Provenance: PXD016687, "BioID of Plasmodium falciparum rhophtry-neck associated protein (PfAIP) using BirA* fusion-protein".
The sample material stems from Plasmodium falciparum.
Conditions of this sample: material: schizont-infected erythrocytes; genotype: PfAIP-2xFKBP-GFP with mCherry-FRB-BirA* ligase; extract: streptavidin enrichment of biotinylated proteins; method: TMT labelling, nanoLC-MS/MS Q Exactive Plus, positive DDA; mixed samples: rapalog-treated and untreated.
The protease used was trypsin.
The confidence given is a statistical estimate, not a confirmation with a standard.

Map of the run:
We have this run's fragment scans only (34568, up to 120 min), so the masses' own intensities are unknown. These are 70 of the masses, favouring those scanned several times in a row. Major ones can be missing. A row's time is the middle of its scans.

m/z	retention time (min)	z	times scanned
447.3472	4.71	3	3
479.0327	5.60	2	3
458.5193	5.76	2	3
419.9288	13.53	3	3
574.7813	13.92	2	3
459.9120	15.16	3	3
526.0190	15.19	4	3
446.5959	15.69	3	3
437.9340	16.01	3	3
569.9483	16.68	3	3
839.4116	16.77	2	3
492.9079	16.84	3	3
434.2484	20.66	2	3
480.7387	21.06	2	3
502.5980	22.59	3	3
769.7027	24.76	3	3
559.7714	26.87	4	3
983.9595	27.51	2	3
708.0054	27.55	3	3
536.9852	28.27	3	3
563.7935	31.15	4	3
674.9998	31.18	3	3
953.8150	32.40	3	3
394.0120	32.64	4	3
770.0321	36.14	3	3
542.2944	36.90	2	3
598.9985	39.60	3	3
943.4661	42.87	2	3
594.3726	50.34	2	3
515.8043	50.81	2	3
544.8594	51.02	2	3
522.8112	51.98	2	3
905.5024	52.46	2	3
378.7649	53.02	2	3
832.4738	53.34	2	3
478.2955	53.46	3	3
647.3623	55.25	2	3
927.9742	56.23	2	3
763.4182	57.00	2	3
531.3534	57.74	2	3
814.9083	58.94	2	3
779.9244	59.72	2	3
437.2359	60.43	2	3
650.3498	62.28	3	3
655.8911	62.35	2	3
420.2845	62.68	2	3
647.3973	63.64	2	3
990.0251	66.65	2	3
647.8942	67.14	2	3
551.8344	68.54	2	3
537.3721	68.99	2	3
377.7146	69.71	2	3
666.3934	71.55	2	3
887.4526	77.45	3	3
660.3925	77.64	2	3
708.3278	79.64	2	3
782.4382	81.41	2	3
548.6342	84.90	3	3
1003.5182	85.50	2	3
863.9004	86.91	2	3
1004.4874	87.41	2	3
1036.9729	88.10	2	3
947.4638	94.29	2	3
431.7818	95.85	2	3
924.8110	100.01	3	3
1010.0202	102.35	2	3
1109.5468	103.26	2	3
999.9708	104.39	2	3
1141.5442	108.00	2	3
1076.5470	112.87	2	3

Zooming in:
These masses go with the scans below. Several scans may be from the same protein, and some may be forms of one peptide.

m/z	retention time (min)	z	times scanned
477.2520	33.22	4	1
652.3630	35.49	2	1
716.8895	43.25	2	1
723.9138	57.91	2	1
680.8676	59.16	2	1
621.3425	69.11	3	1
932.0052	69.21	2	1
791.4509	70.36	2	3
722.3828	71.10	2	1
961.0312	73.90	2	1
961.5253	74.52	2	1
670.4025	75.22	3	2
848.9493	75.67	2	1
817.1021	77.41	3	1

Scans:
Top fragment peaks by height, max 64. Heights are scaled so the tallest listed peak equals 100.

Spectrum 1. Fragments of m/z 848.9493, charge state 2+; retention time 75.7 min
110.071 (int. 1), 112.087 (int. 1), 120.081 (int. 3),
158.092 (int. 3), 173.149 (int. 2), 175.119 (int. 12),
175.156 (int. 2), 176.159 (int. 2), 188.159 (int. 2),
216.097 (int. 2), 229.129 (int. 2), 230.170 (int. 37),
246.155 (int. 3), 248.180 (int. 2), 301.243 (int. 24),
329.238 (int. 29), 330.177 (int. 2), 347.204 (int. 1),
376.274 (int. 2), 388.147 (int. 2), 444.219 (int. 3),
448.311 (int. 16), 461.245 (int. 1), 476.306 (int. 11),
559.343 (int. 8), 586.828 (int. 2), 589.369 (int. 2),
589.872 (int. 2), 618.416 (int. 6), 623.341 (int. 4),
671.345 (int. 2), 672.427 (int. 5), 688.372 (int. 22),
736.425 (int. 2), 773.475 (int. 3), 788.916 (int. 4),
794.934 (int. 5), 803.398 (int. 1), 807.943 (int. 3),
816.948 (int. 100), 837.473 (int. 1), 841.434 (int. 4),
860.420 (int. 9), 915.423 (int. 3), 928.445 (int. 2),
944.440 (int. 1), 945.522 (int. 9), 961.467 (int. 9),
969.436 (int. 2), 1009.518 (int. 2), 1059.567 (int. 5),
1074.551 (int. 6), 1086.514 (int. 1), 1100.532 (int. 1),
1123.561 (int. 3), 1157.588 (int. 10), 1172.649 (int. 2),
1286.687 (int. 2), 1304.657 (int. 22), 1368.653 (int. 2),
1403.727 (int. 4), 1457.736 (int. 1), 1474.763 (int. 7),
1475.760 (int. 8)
Peaks accounted for: 175.119 [y1] | 246.155 [y2] | 347.204 [y3] | 461.245 [y4] | 688.372 [y6] | 803.398 [y7] | 860.420 [y8] | 961.467 [y9] | 1074.551 [y10] | 1368.653 [y12] | 329.238 [b1] | 476.306 [b2] | 623.341 [b3] | 736.425 [b4] | 837.473 [b5] | 1009.518 [b7] | 1123.561 [b8] | 158.092 [y1-NH3] | 229.129 [y2-NH3] | 330.177 [y3-NH3] | 444.219 [y4-NH3] | 671.345 [y6-NH3] | 944.440 [y9-NH3] | 1157.588 [y11-CH4SO] | 1304.657 [y12-CH4SO] | 559.343 [b3-CH4SO] | 672.427 [b4-CH4SO] | 773.475 [b5-CH4SO] | 945.522 [b7-CH4SO] | 1059.567 [b8-CH4SO] | 1172.649 [b9-CH4SO] | 1286.687 [b10-CH4SO] | 301.243 [a1] | 448.311 [a2] | 816.948 [parent-CH4SO++] | 388.147 [TGDN internal] | 112.087 [imm R-NH3] | 120.081 [imm F] | 230.170 [tag ion]
ID: [TMT6plex]-VFM[Oxidation]ITGDNINTAR (prob. 0.99)

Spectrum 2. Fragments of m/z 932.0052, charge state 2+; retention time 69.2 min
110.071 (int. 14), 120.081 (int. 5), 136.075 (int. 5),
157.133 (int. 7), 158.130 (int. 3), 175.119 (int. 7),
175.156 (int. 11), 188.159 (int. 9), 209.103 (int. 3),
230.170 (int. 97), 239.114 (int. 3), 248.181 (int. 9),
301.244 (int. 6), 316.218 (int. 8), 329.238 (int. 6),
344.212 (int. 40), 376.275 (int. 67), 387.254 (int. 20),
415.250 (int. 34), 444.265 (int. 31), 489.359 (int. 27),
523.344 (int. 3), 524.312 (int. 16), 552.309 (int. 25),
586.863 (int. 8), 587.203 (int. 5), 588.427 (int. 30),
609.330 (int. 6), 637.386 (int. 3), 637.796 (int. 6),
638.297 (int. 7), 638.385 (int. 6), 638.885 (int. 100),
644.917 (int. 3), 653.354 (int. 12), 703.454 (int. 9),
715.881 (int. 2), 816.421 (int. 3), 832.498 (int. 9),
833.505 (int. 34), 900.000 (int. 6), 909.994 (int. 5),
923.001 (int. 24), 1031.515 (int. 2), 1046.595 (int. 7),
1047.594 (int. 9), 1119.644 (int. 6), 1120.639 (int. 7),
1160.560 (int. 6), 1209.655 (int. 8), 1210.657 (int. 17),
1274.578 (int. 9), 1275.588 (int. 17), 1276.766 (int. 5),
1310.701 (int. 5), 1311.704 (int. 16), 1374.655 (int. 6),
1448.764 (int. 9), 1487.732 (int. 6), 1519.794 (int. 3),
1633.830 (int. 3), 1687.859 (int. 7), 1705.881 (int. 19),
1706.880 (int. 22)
Peaks accounted for: 376.275 [y1] | 489.359 [y2] | 588.427 [y3] | 703.454 [y4] | 832.498 [y5] | 1046.595 [y7] | 1209.655 [y8] | 1310.701 [y9] | 344.212 [b1] | 415.250 [b2] | 552.309 [b3] | 653.354 [b4] | 816.421 [b5] | 1274.578 [b9] | 637.796 [b9++] | 316.218 [a1] | 387.254 [a2] | 524.312 [a3] | 209.103 [AH internal] | 239.114 [HT internal] | 110.071 [imm H] | 136.075 [imm Y] | 230.170 [tag ion] | 638.297 [b9++ 13C] | 833.505 [y5 13C] | 1047.594 [y7 13C] | 1210.657 [y8 13C] | 1275.588 [b9 13C] | 1311.704 [y9 13C]
ID: [TMT6plex]-NAHTYDVEDVLK[TMT6plex] via the M+1 peak (prob. 0.99)

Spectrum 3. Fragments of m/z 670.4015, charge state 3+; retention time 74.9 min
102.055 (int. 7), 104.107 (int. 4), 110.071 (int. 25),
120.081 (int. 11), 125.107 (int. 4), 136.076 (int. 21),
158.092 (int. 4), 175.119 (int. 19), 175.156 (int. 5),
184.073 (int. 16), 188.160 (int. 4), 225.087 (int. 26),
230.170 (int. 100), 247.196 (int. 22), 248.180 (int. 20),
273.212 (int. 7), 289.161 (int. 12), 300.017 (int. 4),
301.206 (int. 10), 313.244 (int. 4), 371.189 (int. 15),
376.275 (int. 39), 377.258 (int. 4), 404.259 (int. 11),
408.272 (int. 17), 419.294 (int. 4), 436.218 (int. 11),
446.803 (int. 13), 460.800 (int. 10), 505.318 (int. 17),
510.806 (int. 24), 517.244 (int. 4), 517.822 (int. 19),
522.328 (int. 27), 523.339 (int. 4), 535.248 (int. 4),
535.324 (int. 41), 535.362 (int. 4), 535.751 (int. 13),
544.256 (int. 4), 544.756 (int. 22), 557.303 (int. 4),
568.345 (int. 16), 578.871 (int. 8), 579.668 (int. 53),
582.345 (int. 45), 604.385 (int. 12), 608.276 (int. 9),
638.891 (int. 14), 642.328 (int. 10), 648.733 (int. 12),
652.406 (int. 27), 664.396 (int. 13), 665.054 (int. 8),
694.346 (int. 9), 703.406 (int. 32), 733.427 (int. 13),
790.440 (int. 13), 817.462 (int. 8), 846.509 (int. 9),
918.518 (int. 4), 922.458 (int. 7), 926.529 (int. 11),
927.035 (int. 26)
Peaks accounted for: 376.275 [y1] | 505.318 [y2] | 604.385 [y3] | 733.427 [y4] | 846.509 [y5] | 404.259 [b3++] | 460.800 [b4++] | 517.822 [b5++] | 582.345 [b6++] | 638.891 [b7++] | 703.406 [b8++] | 817.462 [b10++] | 664.396 [parent-H2O+++] | 102.055 [imm E] | 136.076 [imm Y] | 230.170 [tag ion]
ID: [TMT6plex]-K[TMT6plex]YGLNELEVEK[TMT6plex] (prob. 0.99)

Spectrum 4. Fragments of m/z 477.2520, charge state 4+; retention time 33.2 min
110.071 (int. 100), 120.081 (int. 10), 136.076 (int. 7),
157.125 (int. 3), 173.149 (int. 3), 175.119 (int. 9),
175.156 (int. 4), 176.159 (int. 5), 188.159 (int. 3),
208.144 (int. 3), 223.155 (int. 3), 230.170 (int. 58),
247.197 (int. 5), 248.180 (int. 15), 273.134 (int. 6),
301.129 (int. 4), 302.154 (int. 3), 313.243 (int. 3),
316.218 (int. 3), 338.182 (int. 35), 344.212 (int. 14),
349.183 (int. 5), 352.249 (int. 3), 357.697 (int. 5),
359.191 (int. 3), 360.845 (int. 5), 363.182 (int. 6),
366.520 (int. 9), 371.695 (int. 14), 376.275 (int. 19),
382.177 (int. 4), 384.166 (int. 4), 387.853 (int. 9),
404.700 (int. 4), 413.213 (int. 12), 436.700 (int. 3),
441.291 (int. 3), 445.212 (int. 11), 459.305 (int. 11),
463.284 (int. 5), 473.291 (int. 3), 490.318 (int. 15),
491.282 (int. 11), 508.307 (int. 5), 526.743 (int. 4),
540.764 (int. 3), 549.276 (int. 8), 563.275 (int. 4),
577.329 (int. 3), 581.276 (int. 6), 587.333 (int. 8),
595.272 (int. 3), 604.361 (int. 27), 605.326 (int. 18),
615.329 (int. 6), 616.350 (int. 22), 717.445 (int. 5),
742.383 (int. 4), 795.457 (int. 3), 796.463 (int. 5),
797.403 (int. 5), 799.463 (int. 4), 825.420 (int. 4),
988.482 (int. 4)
Peaks accounted for: 376.275 [y1] | 490.318 [y2] | 604.361 [y3] | 717.445 [y4] | 344.212 [b1] | 491.282 [b2] | 605.326 [b3] | 742.383 [b4] | 371.695 [b4++] | 445.212 [b5++] | 526.743 [b6++] | 595.272 [b7++] | 473.291 [y2-NH3] | 587.333 [y3-NH3] | 363.182 [b4-NH3++] | 825.420 [b5-CH4SO] | 436.700 [b5-NH3++] | 988.482 [b6-CH4SO] | 316.218 [a1] | 463.284 [a2] | 577.329 [a3] | 273.134 [YH-CO internal] | 301.129 [YH internal] | 110.071 [imm H] | 120.081 [imm F] | 136.076 [imm Y] | 230.170 [tag ion]
ID: [TMT6plex]-NFNHM[Oxidation]YHINNK[TMT6plex] (prob. 0.99)

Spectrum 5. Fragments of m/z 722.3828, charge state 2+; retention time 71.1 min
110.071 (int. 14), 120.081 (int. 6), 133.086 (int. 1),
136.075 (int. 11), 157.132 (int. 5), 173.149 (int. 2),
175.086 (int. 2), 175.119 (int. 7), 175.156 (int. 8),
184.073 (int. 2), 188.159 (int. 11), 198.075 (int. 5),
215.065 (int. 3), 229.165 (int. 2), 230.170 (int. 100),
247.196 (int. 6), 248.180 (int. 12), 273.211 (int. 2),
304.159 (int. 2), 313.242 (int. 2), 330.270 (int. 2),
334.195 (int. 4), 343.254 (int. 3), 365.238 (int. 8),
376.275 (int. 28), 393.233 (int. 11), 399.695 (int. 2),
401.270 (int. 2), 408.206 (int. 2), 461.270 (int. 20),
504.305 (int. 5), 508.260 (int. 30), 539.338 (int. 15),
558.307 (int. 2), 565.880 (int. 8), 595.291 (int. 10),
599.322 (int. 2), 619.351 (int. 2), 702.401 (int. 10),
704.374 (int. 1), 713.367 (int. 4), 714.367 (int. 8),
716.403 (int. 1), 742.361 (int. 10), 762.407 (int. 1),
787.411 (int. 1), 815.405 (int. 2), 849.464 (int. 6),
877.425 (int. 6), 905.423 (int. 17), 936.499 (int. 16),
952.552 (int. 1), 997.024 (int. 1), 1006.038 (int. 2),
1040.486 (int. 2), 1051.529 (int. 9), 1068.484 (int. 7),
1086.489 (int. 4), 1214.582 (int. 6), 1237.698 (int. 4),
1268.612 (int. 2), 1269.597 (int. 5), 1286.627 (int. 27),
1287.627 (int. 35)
Peaks accounted for: 376.275 [y1] | 539.338 [y2] | 702.401 [y3] | 849.464 [y4] | 936.499 [y5] | 1051.529 [y6] | 393.233 [b1] | 508.260 [b2] | 595.291 [b3] | 742.361 [b4] | 905.423 [b5] | 1068.484 [b6] | 365.238 [a1] | 714.367 [a4] | 877.425 [a5] | 1040.486 [a6] | 120.081 [imm F] | 136.075 [imm Y] | 230.170 [tag ion]
ID: [TMT6plex]-YDSFYYK[TMT6plex] (prob. 0.99)

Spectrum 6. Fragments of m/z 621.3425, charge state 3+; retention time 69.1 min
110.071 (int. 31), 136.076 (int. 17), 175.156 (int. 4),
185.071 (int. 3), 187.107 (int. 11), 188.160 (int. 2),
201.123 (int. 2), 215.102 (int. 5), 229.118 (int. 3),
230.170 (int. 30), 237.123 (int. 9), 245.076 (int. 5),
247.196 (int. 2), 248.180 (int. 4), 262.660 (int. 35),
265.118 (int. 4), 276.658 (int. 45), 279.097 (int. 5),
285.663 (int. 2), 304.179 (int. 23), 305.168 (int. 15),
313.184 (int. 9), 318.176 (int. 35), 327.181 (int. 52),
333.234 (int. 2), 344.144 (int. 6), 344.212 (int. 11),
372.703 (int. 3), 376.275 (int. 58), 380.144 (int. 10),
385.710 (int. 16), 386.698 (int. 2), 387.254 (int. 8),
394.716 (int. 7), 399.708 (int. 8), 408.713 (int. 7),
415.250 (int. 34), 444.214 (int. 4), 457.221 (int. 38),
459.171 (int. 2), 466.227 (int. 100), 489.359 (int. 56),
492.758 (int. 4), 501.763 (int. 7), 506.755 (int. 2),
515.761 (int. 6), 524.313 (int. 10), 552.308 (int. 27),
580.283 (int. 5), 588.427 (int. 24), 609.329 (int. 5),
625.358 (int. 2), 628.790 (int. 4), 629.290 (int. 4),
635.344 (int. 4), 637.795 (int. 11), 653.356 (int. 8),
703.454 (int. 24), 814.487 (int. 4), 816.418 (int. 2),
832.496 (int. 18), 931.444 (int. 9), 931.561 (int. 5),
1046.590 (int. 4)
Peaks accounted for: 376.275 [y1] | 489.359 [y2] | 588.427 [y3] | 703.454 [y4] | 832.496 [y5] | 931.561 [y6] | 1046.590 [y7] | 344.212 [b1] | 415.250 [b2] | 552.308 [b3] | 276.658 [b3++] | 653.356 [b4] | 327.181 [b4++] | 816.418 [b5] | 408.713 [b5++] | 931.444 [b6] | 466.227 [b6++] | 515.761 [b7++] | 580.283 [b8++] | 637.795 [b9++] | 814.487 [y5-H2O] | 635.344 [b4-H2O] | 318.176 [b4-H2O++] | 399.708 [b5-H2O++] | 457.221 [b6-H2O++] | 506.755 [b7-H2O++] | 628.790 [b9-H2O++] | 387.254 [a2] | 524.313 [a3] | 625.358 [a4] | 187.107 [DV-CO internal] | 201.123 [VE-CO internal] | 215.102 [DV internal] | 229.118 [VE internal] | 237.123 [TY-CO internal] | 245.076 [ED internal] | 265.118 [TY internal] | 279.097 [YD internal] | 344.144 [DVE internal] | 380.144 [TYD internal] | 459.171 [DVED internal] | 110.071 [imm H] | 136.076 [imm Y] | 230.170 [tag ion] | 629.290 [b9-H2O++ 13C]
ID: [TMT6plex]-NAHTYDVEDVLK[TMT6plex] (prob. 0.99)

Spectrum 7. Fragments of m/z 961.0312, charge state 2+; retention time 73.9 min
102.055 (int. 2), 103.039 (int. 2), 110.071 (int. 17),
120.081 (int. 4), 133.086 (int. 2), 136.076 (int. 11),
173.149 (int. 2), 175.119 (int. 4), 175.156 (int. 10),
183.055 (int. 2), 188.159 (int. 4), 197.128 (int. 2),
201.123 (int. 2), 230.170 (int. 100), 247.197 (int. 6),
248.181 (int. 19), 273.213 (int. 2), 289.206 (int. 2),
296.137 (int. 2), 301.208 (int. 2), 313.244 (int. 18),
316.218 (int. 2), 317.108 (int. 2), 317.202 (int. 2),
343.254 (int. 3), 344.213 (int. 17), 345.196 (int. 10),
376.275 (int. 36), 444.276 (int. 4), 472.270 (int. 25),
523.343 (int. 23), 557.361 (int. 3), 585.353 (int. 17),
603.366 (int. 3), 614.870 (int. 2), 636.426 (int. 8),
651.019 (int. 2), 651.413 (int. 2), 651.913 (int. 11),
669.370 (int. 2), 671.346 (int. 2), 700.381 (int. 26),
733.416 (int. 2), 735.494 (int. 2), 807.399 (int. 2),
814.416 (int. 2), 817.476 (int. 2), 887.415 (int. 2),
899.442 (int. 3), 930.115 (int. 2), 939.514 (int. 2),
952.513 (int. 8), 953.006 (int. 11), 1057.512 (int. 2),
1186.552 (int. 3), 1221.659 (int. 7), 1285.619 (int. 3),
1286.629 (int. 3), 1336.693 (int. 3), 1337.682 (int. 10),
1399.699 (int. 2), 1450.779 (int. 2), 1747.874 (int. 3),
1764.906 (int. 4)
Peaks accounted for: 376.275 [y1] | 523.343 [y2] | 636.426 [y3] | 735.494 [y4] | 1221.659 [y8] | 1336.693 [y9] | 344.213 [b1] | 472.270 [b2] | 585.353 [b3] | 700.381 [b4] | 814.416 [b5] | 1057.512 [b7] | 1186.552 [b8] | 1285.619 [b9] | 316.218 [a1] | 444.276 [a2] | 557.361 [a3] | 952.513 [parent-NH3++] | 102.055 [imm E] | 120.081 [imm F] | 230.170 [tag ion] | 1286.629 [b9 13C]
ID: [TMT6plex]-NQIN[Deamidated]NNEEVIFK[TMT6plex] (prob. 0.99)

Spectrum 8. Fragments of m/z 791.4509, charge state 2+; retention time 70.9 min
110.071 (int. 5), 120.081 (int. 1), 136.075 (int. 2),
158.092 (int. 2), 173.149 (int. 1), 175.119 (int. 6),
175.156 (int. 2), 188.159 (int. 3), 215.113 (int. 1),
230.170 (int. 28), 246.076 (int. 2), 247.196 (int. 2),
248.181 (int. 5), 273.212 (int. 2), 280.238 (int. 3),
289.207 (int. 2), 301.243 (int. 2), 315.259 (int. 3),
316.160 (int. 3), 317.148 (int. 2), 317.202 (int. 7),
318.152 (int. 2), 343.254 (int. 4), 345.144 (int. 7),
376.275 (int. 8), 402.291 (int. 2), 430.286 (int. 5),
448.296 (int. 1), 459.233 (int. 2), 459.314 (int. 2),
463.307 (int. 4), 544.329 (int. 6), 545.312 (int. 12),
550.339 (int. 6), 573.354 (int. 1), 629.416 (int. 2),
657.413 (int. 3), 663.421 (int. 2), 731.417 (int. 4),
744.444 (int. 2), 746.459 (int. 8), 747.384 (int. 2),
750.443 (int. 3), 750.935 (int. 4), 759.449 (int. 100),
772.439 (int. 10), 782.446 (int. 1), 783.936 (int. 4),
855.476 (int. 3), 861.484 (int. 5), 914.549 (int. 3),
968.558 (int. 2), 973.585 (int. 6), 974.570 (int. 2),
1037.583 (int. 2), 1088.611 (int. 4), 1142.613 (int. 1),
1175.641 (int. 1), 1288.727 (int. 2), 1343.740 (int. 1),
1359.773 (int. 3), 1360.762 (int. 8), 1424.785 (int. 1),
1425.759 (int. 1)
Peaks accounted for: 376.275 [y1] | 463.307 [y2] | 550.339 [y3] | 663.421 [y4] | 317.202 [b1] | 430.286 [b2] | 544.329 [b3] | 657.413 [b4] | 772.439 [b5] | 746.459 [y5-CH4SO] | 861.484 [y6-CH4SO] | 974.570 [y7-CH4SO] | 1088.611 [y8-CH4SO] | 855.476 [b6-CH4SO] | 968.558 [b7-CH4SO] | 289.207 [a1] | 402.291 [a2] | 629.416 [a4] | 744.444 [a5] | 759.449 [parent-CH4SO++] | 782.446 [parent-H2O++] | 230.170 [tag ion]
ID: [TMT6plex]-SINIDM[Oxidation]ISSK[TMT6plex] (prob. 0.99)

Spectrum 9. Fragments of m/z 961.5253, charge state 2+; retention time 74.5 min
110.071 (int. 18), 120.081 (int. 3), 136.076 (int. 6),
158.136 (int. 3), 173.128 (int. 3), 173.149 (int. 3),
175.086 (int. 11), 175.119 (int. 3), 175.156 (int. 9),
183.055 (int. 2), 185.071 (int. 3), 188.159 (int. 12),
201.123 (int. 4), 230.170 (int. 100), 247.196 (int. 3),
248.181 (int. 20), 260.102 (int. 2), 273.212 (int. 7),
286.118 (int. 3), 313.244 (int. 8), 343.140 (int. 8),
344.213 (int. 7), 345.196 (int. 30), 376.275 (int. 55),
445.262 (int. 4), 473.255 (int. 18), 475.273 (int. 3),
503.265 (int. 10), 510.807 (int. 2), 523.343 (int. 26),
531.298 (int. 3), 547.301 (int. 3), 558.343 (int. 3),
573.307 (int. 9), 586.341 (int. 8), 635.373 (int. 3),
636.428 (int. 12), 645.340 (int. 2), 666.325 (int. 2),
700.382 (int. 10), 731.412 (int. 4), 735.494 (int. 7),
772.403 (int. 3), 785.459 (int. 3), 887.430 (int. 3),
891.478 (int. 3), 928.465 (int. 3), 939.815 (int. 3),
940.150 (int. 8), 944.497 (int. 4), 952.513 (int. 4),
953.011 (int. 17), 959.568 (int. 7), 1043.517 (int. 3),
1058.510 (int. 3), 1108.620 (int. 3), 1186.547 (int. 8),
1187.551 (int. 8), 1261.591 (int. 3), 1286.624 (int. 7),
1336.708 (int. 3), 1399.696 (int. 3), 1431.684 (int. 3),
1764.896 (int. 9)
Compared with scan 7, this peptide measures about 0.99 Da heavier. Recurring here: scan 7's b4, y1, y2, y3, y4 and y9. Moved by the same mass: scan 7's b1 to 345.196, b2 to 473.255, b3 to 586.341, b7 to 1058.510, b8 to 1187.551.
Peaks accounted for: 376.275 [y1] | 523.343 [y2] | 636.428 [y3] | 735.494 [y4] | 1108.620 [y7] | 1336.708 [y9] | 345.196 [b1] | 473.255 [b2] | 586.341 [b3] | 700.382 [b4] | 1058.510 [b7] | 1187.551 [b8] | 1286.624 [b9] | 1399.696 [b10] | 445.262 [a2] | 558.343 [a3] | 952.513 [parent-H2O++] | 953.011 [parent-NH3++] | 120.081 [imm F] | 230.170 [tag ion]
ID: [TMT6plex]-N[Deamidated]QINNN[Deamidated]EEVIFK[TMT6plex] (prob. 0.50) or [TMT6plex]-NQ[Deamidated]INNN[Deamidated]EEVIFK[TMT6plex] (prob. 0.25) or [TMT6plex]-N[Deamidated]QINN[Deamidated]NEEVIFK[TMT6plex] (prob. 0.15) or [TMT6plex]-NQ[Deamidated]INN[Deamidated]NEEVIFK[TMT6plex] (prob. 0.05)
The fragments leave the site open.

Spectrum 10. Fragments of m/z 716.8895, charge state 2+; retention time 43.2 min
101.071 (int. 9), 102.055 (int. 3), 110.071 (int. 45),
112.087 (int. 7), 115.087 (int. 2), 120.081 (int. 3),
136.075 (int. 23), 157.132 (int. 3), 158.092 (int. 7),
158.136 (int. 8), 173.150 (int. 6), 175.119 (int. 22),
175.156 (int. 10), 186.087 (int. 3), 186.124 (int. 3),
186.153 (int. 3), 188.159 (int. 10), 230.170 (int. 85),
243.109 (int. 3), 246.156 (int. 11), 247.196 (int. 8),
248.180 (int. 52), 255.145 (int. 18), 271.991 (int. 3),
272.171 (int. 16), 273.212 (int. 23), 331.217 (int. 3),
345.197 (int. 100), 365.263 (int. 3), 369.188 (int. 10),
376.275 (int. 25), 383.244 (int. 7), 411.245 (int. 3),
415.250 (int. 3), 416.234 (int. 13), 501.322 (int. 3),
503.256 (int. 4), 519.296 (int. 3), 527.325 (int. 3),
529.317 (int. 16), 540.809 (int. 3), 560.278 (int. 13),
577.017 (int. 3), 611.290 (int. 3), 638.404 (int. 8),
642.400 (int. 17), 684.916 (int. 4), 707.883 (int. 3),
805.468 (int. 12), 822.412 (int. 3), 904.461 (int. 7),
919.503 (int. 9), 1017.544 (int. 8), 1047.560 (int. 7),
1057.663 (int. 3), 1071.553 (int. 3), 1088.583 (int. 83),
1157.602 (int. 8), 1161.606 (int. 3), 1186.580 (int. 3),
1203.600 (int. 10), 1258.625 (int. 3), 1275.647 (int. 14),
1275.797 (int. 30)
Peaks accounted for: 175.119 [y1] | 272.171 [y2] | 904.461 [y7] | 1017.544 [y8] | 1088.583 [y9] | 345.197 [b1] | 416.234 [b2] | 529.317 [b3] | 642.400 [b4] | 805.468 [b5] | 919.503 [b6] | 1047.560 [b7] | 1161.606 [b8] | 158.092 [y1-NH3] | 255.145 [y2-NH3] | 369.188 [y3-NH3] | 611.290 [y5-NH3] | 1071.553 [y9-NH3] | 501.322 [a3] | 707.883 [parent-H2O++] | 243.109 [NQ internal] | 101.071 [imm Q] | 112.087 [imm R-NH3] | 136.075 [imm Y] | 230.170 [tag ion]
ID: [TMT6plex]-N[Deamidated]AILYNQNPR (prob. 0.99)

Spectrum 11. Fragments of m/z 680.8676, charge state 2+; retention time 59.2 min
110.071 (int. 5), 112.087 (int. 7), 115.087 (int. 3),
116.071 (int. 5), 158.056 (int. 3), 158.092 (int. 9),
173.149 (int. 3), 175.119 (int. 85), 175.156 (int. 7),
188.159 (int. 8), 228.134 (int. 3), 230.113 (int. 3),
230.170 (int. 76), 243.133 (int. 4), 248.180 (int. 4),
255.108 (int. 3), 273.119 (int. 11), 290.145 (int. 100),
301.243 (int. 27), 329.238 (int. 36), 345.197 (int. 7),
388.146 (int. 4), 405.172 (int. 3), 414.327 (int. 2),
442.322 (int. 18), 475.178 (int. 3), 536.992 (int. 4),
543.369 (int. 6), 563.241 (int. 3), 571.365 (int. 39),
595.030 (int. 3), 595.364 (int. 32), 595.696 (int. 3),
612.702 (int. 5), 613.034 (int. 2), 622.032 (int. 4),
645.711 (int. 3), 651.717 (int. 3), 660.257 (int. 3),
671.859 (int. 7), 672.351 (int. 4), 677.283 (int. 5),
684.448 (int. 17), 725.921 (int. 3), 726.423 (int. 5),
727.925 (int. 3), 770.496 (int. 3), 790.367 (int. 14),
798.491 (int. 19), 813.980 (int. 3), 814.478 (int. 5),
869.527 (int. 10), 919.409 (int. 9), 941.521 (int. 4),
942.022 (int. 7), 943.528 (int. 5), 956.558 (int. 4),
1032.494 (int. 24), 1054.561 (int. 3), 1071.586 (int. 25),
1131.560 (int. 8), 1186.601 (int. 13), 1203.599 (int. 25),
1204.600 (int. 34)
Peaks accounted for: 175.119 [y1] | 290.145 [y2] | 405.172 [y3] | 563.241 [y5] | 677.283 [y6] | 790.367 [y7] | 919.409 [y8] | 1032.494 [y9] | 329.238 [b1] | 442.322 [b2] | 571.365 [b3] | 684.448 [b4] | 798.491 [b5] | 869.527 [b6] | 956.558 [b7] | 1071.586 [b8] | 158.092 [y1-NH3] | 273.119 [y2-NH3] | 388.146 [y3-NH3] | 475.178 [y4-NH3] | 660.257 [y6-NH3] | 1054.561 [b8-NH3] | 301.243 [a1] | 414.327 [a2] | 543.369 [a3] | 770.496 [a5] | 671.859 [parent-H2O++] | 672.351 [parent-NH3++] | 228.134 [LN internal] | 243.133 [LE internal] | 112.087 [imm R-NH3] | 230.170 [tag ion]
ID: [TMT6plex]-VLELNASDDR (prob. 0.99)

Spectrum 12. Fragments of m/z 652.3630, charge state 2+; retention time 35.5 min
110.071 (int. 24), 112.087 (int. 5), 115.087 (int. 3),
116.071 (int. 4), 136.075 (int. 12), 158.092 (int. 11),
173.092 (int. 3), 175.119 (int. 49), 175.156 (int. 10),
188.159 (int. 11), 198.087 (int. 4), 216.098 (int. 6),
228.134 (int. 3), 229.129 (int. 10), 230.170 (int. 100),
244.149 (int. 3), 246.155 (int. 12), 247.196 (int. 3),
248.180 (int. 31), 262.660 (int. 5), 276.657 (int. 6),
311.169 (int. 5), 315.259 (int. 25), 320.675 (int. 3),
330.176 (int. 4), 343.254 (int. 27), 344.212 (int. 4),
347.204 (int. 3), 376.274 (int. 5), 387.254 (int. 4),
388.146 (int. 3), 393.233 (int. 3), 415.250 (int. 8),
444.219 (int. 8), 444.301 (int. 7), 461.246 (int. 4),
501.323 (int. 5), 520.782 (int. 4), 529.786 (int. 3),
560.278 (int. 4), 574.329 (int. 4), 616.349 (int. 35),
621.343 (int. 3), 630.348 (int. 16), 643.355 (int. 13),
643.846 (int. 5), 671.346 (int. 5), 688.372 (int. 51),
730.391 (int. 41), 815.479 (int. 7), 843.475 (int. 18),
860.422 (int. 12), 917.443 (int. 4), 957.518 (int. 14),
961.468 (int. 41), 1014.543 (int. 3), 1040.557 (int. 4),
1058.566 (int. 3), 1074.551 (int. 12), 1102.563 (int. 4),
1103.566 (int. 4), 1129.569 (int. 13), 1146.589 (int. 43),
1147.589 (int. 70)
Against scan 1, this peptide measures about 393.17 Da lighter. Shared peaks include scan 1's y1, y2, y3, y4, y6, y8 and y9. Moved by the same mass: that scan's b4 to 343.254 (b1 here), b5 to 444.301 (b2 here), b7 to 616.349 (b4 here), b8 to 730.391 (b5 here).
Peaks accounted for: 175.119 [y1] | 246.155 [y2] | 347.204 [y3] | 461.246 [y4] | 574.329 [y5] | 688.372 [y6] | 860.422 [y8] | 961.468 [y9] | 343.254 [b1] | 444.301 [b2] | 501.323 [b3] | 616.349 [b4] | 730.391 [b5] | 843.475 [b6] | 957.518 [b7] | 1058.566 [b8] | 158.092 [y1-NH3] | 229.129 [y2-NH3] | 330.176 [y3-NH3] | 444.219 [y4-NH3] | 671.346 [y6-NH3] | 1040.557 [b8-H2O] | 315.259 [a1] | 815.479 [a6] | 643.355 [parent-H2O++] | 643.846 [parent-NH3++] | 173.092 [TA internal] | 198.087 [NT-H2O internal] | 216.098 [NT internal] | 228.134 [NI internal] | 388.146 [TGDN internal] | 112.087 [imm R-NH3] | 230.170 [tag ion]
ID: [TMT6plex]-ITGDNINTAR (prob. 0.99)

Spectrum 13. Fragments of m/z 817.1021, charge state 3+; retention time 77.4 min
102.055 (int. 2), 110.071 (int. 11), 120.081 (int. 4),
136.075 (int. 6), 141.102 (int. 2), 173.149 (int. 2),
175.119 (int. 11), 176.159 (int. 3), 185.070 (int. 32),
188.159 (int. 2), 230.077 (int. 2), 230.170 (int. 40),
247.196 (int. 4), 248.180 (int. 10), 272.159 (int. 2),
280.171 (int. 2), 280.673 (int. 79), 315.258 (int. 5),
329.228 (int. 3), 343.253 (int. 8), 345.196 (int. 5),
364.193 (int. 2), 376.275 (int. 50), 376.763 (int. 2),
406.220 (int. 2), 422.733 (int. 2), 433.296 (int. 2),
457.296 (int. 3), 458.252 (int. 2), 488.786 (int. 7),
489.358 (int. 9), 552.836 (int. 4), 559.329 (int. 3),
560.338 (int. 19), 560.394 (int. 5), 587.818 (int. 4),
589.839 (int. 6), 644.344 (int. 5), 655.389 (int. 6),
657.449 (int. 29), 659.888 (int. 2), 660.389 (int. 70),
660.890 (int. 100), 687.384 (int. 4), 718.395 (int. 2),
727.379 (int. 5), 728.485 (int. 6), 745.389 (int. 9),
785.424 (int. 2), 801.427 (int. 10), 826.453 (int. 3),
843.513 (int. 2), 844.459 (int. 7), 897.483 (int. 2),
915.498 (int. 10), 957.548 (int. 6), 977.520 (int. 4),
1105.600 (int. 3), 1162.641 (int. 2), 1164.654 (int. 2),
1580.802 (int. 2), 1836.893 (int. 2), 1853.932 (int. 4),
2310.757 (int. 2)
Peaks accounted for: 376.275 [y1] | 489.358 [y2] | 560.394 [y3] | 657.449 [y4] | 329.228 [y4++] | 728.485 [y5] | 843.513 [y6] | 957.548 [y7] | 345.196 [b1] | 644.344 [b4] | 745.389 [b5] | 844.459 [b6] | 915.498 [b7] | 727.379 [b5-H2O] | 826.453 [b6-H2O] | 897.483 [b7-H2O] | 230.077 [GDG internal] | 272.159 [TVA internal] | 102.055 [imm E] | 230.170 [tag ion]
ID: [TMT6plex]-DLGETVAM[Oxidation]TGDGVNDAPALK[TMT6plex] via the M+1 peak (prob. 0.99)

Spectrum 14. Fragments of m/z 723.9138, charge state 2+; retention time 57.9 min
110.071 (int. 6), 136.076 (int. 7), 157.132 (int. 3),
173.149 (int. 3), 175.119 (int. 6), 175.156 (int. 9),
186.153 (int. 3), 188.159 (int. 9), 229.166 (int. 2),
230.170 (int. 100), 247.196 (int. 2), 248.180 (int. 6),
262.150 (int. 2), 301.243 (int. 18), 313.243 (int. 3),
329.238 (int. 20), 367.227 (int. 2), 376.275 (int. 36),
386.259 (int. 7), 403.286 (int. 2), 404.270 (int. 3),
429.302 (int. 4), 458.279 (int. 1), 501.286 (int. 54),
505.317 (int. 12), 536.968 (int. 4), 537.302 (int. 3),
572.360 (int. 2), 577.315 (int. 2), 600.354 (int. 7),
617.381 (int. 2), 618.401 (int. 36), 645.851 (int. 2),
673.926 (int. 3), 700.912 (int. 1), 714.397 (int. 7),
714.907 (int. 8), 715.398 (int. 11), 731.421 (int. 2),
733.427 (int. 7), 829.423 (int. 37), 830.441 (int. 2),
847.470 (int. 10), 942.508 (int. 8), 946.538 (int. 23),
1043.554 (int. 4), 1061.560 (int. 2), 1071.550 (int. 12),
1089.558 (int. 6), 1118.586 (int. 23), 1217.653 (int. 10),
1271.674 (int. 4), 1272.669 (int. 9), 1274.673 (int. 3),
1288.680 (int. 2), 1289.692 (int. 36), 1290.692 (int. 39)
Peaks accounted for: 376.275 [y1] | 505.317 [y2] | 618.401 [y3] | 733.427 [y4] | 847.470 [y5] | 946.538 [y6] | 1061.560 [y7] | 1118.586 [y8] | 329.238 [b1] | 386.259 [b2] | 501.286 [b3] | 600.354 [b4] | 714.397 [b5] | 829.423 [b6] | 942.508 [b7] | 1071.550 [b8] | 830.441 [y5-NH3] | 1043.554 [y7-H2O] | 301.243 [a1] | 572.360 [a4] | 714.907 [parent-H2O++] | 715.398 [parent-NH3++] | 230.170 [tag ion]
ID: [TMT6plex]-VGDVNDLEK[TMT6plex] (prob. 0.99)

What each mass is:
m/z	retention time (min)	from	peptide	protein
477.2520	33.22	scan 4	[TMT6plex]-NFNHM[Oxidation]YHINNK[TMT6plex]	Eukaryotic translation initiation factor 3 subunit E (Q8I3I5)
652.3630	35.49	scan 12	[TMT6plex]-ITGDNINTAR	serca
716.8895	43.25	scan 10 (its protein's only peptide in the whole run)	[TMT6plex]-N[Deamidated]AILYNQNPR	Palmitoyltransferase (Q689C7) (rests on one peptide)
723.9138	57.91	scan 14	[TMT6plex]-VGDVNDLEK[TMT6plex]	Eukaryotic translation initiation factor 3 subunit E (Q8I3I5)
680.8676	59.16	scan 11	[TMT6plex]-VLELNASDDR	rfc4
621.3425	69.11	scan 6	[TMT6plex]-NAHTYDVEDVLK[TMT6plex]	serca
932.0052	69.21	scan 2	[TMT6plex]-NAHTYDVEDVLK[TMT6plex] via the M+1 peak	serca
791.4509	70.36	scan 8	[TMT6plex]-SINIDM[Oxidation]ISSK[TMT6plex]	Eukaryotic translation initiation factor 3 subunit E (Q8I3I5)
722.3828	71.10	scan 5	[TMT6plex]-YDSFYYK[TMT6plex]	Serine/threonine protein kinase (Q8IL41)
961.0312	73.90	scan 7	[TMT6plex]-NQIN[Deamidated]NNEEVIFK[TMT6plex]	Serine/threonine protein kinase (Q8IL41)
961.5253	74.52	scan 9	[TMT6plex]-N[Deamidated]QINNN[Deamidated]EEVIFK[TMT6plex] (site uncertain)	Serine/threonine protein kinase (Q8IL41)
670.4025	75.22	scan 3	[TMT6plex]-K[TMT6plex]YGLNELEVEK[TMT6plex]	serca
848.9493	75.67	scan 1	[TMT6plex]-VFM[Oxidation]ITGDNINTAR	serca
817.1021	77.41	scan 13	[TMT6plex]-DLGETVAM[Oxidation]TGDGVNDAPALK[TMT6plex] via the M+1 peak	serca

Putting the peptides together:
- Scans 1, 2, 3, 6, 12 and 13: 5 peptides of P-type Ca(2+) transporter (serca, E1CC54). These scans cover residues 7-18, 39-49, 820-832 and 906-925 of its 1230 residues.
- Scans 4, 8 and 14: 3 peptides of Eukaryotic translation initiation factor 3 subunit E (PF3D7_0528200, Q8I3I5). These scans cover residues 34-42, 396-405 and 501-511 of its 517 residues.
- Scans 5, 7 and 9: 2 peptides of Serine/threonine protein kinase (PF3D7_1443000, Q8IL41). These scans cover residues 41-52 and 840-846 of its 1268 residues.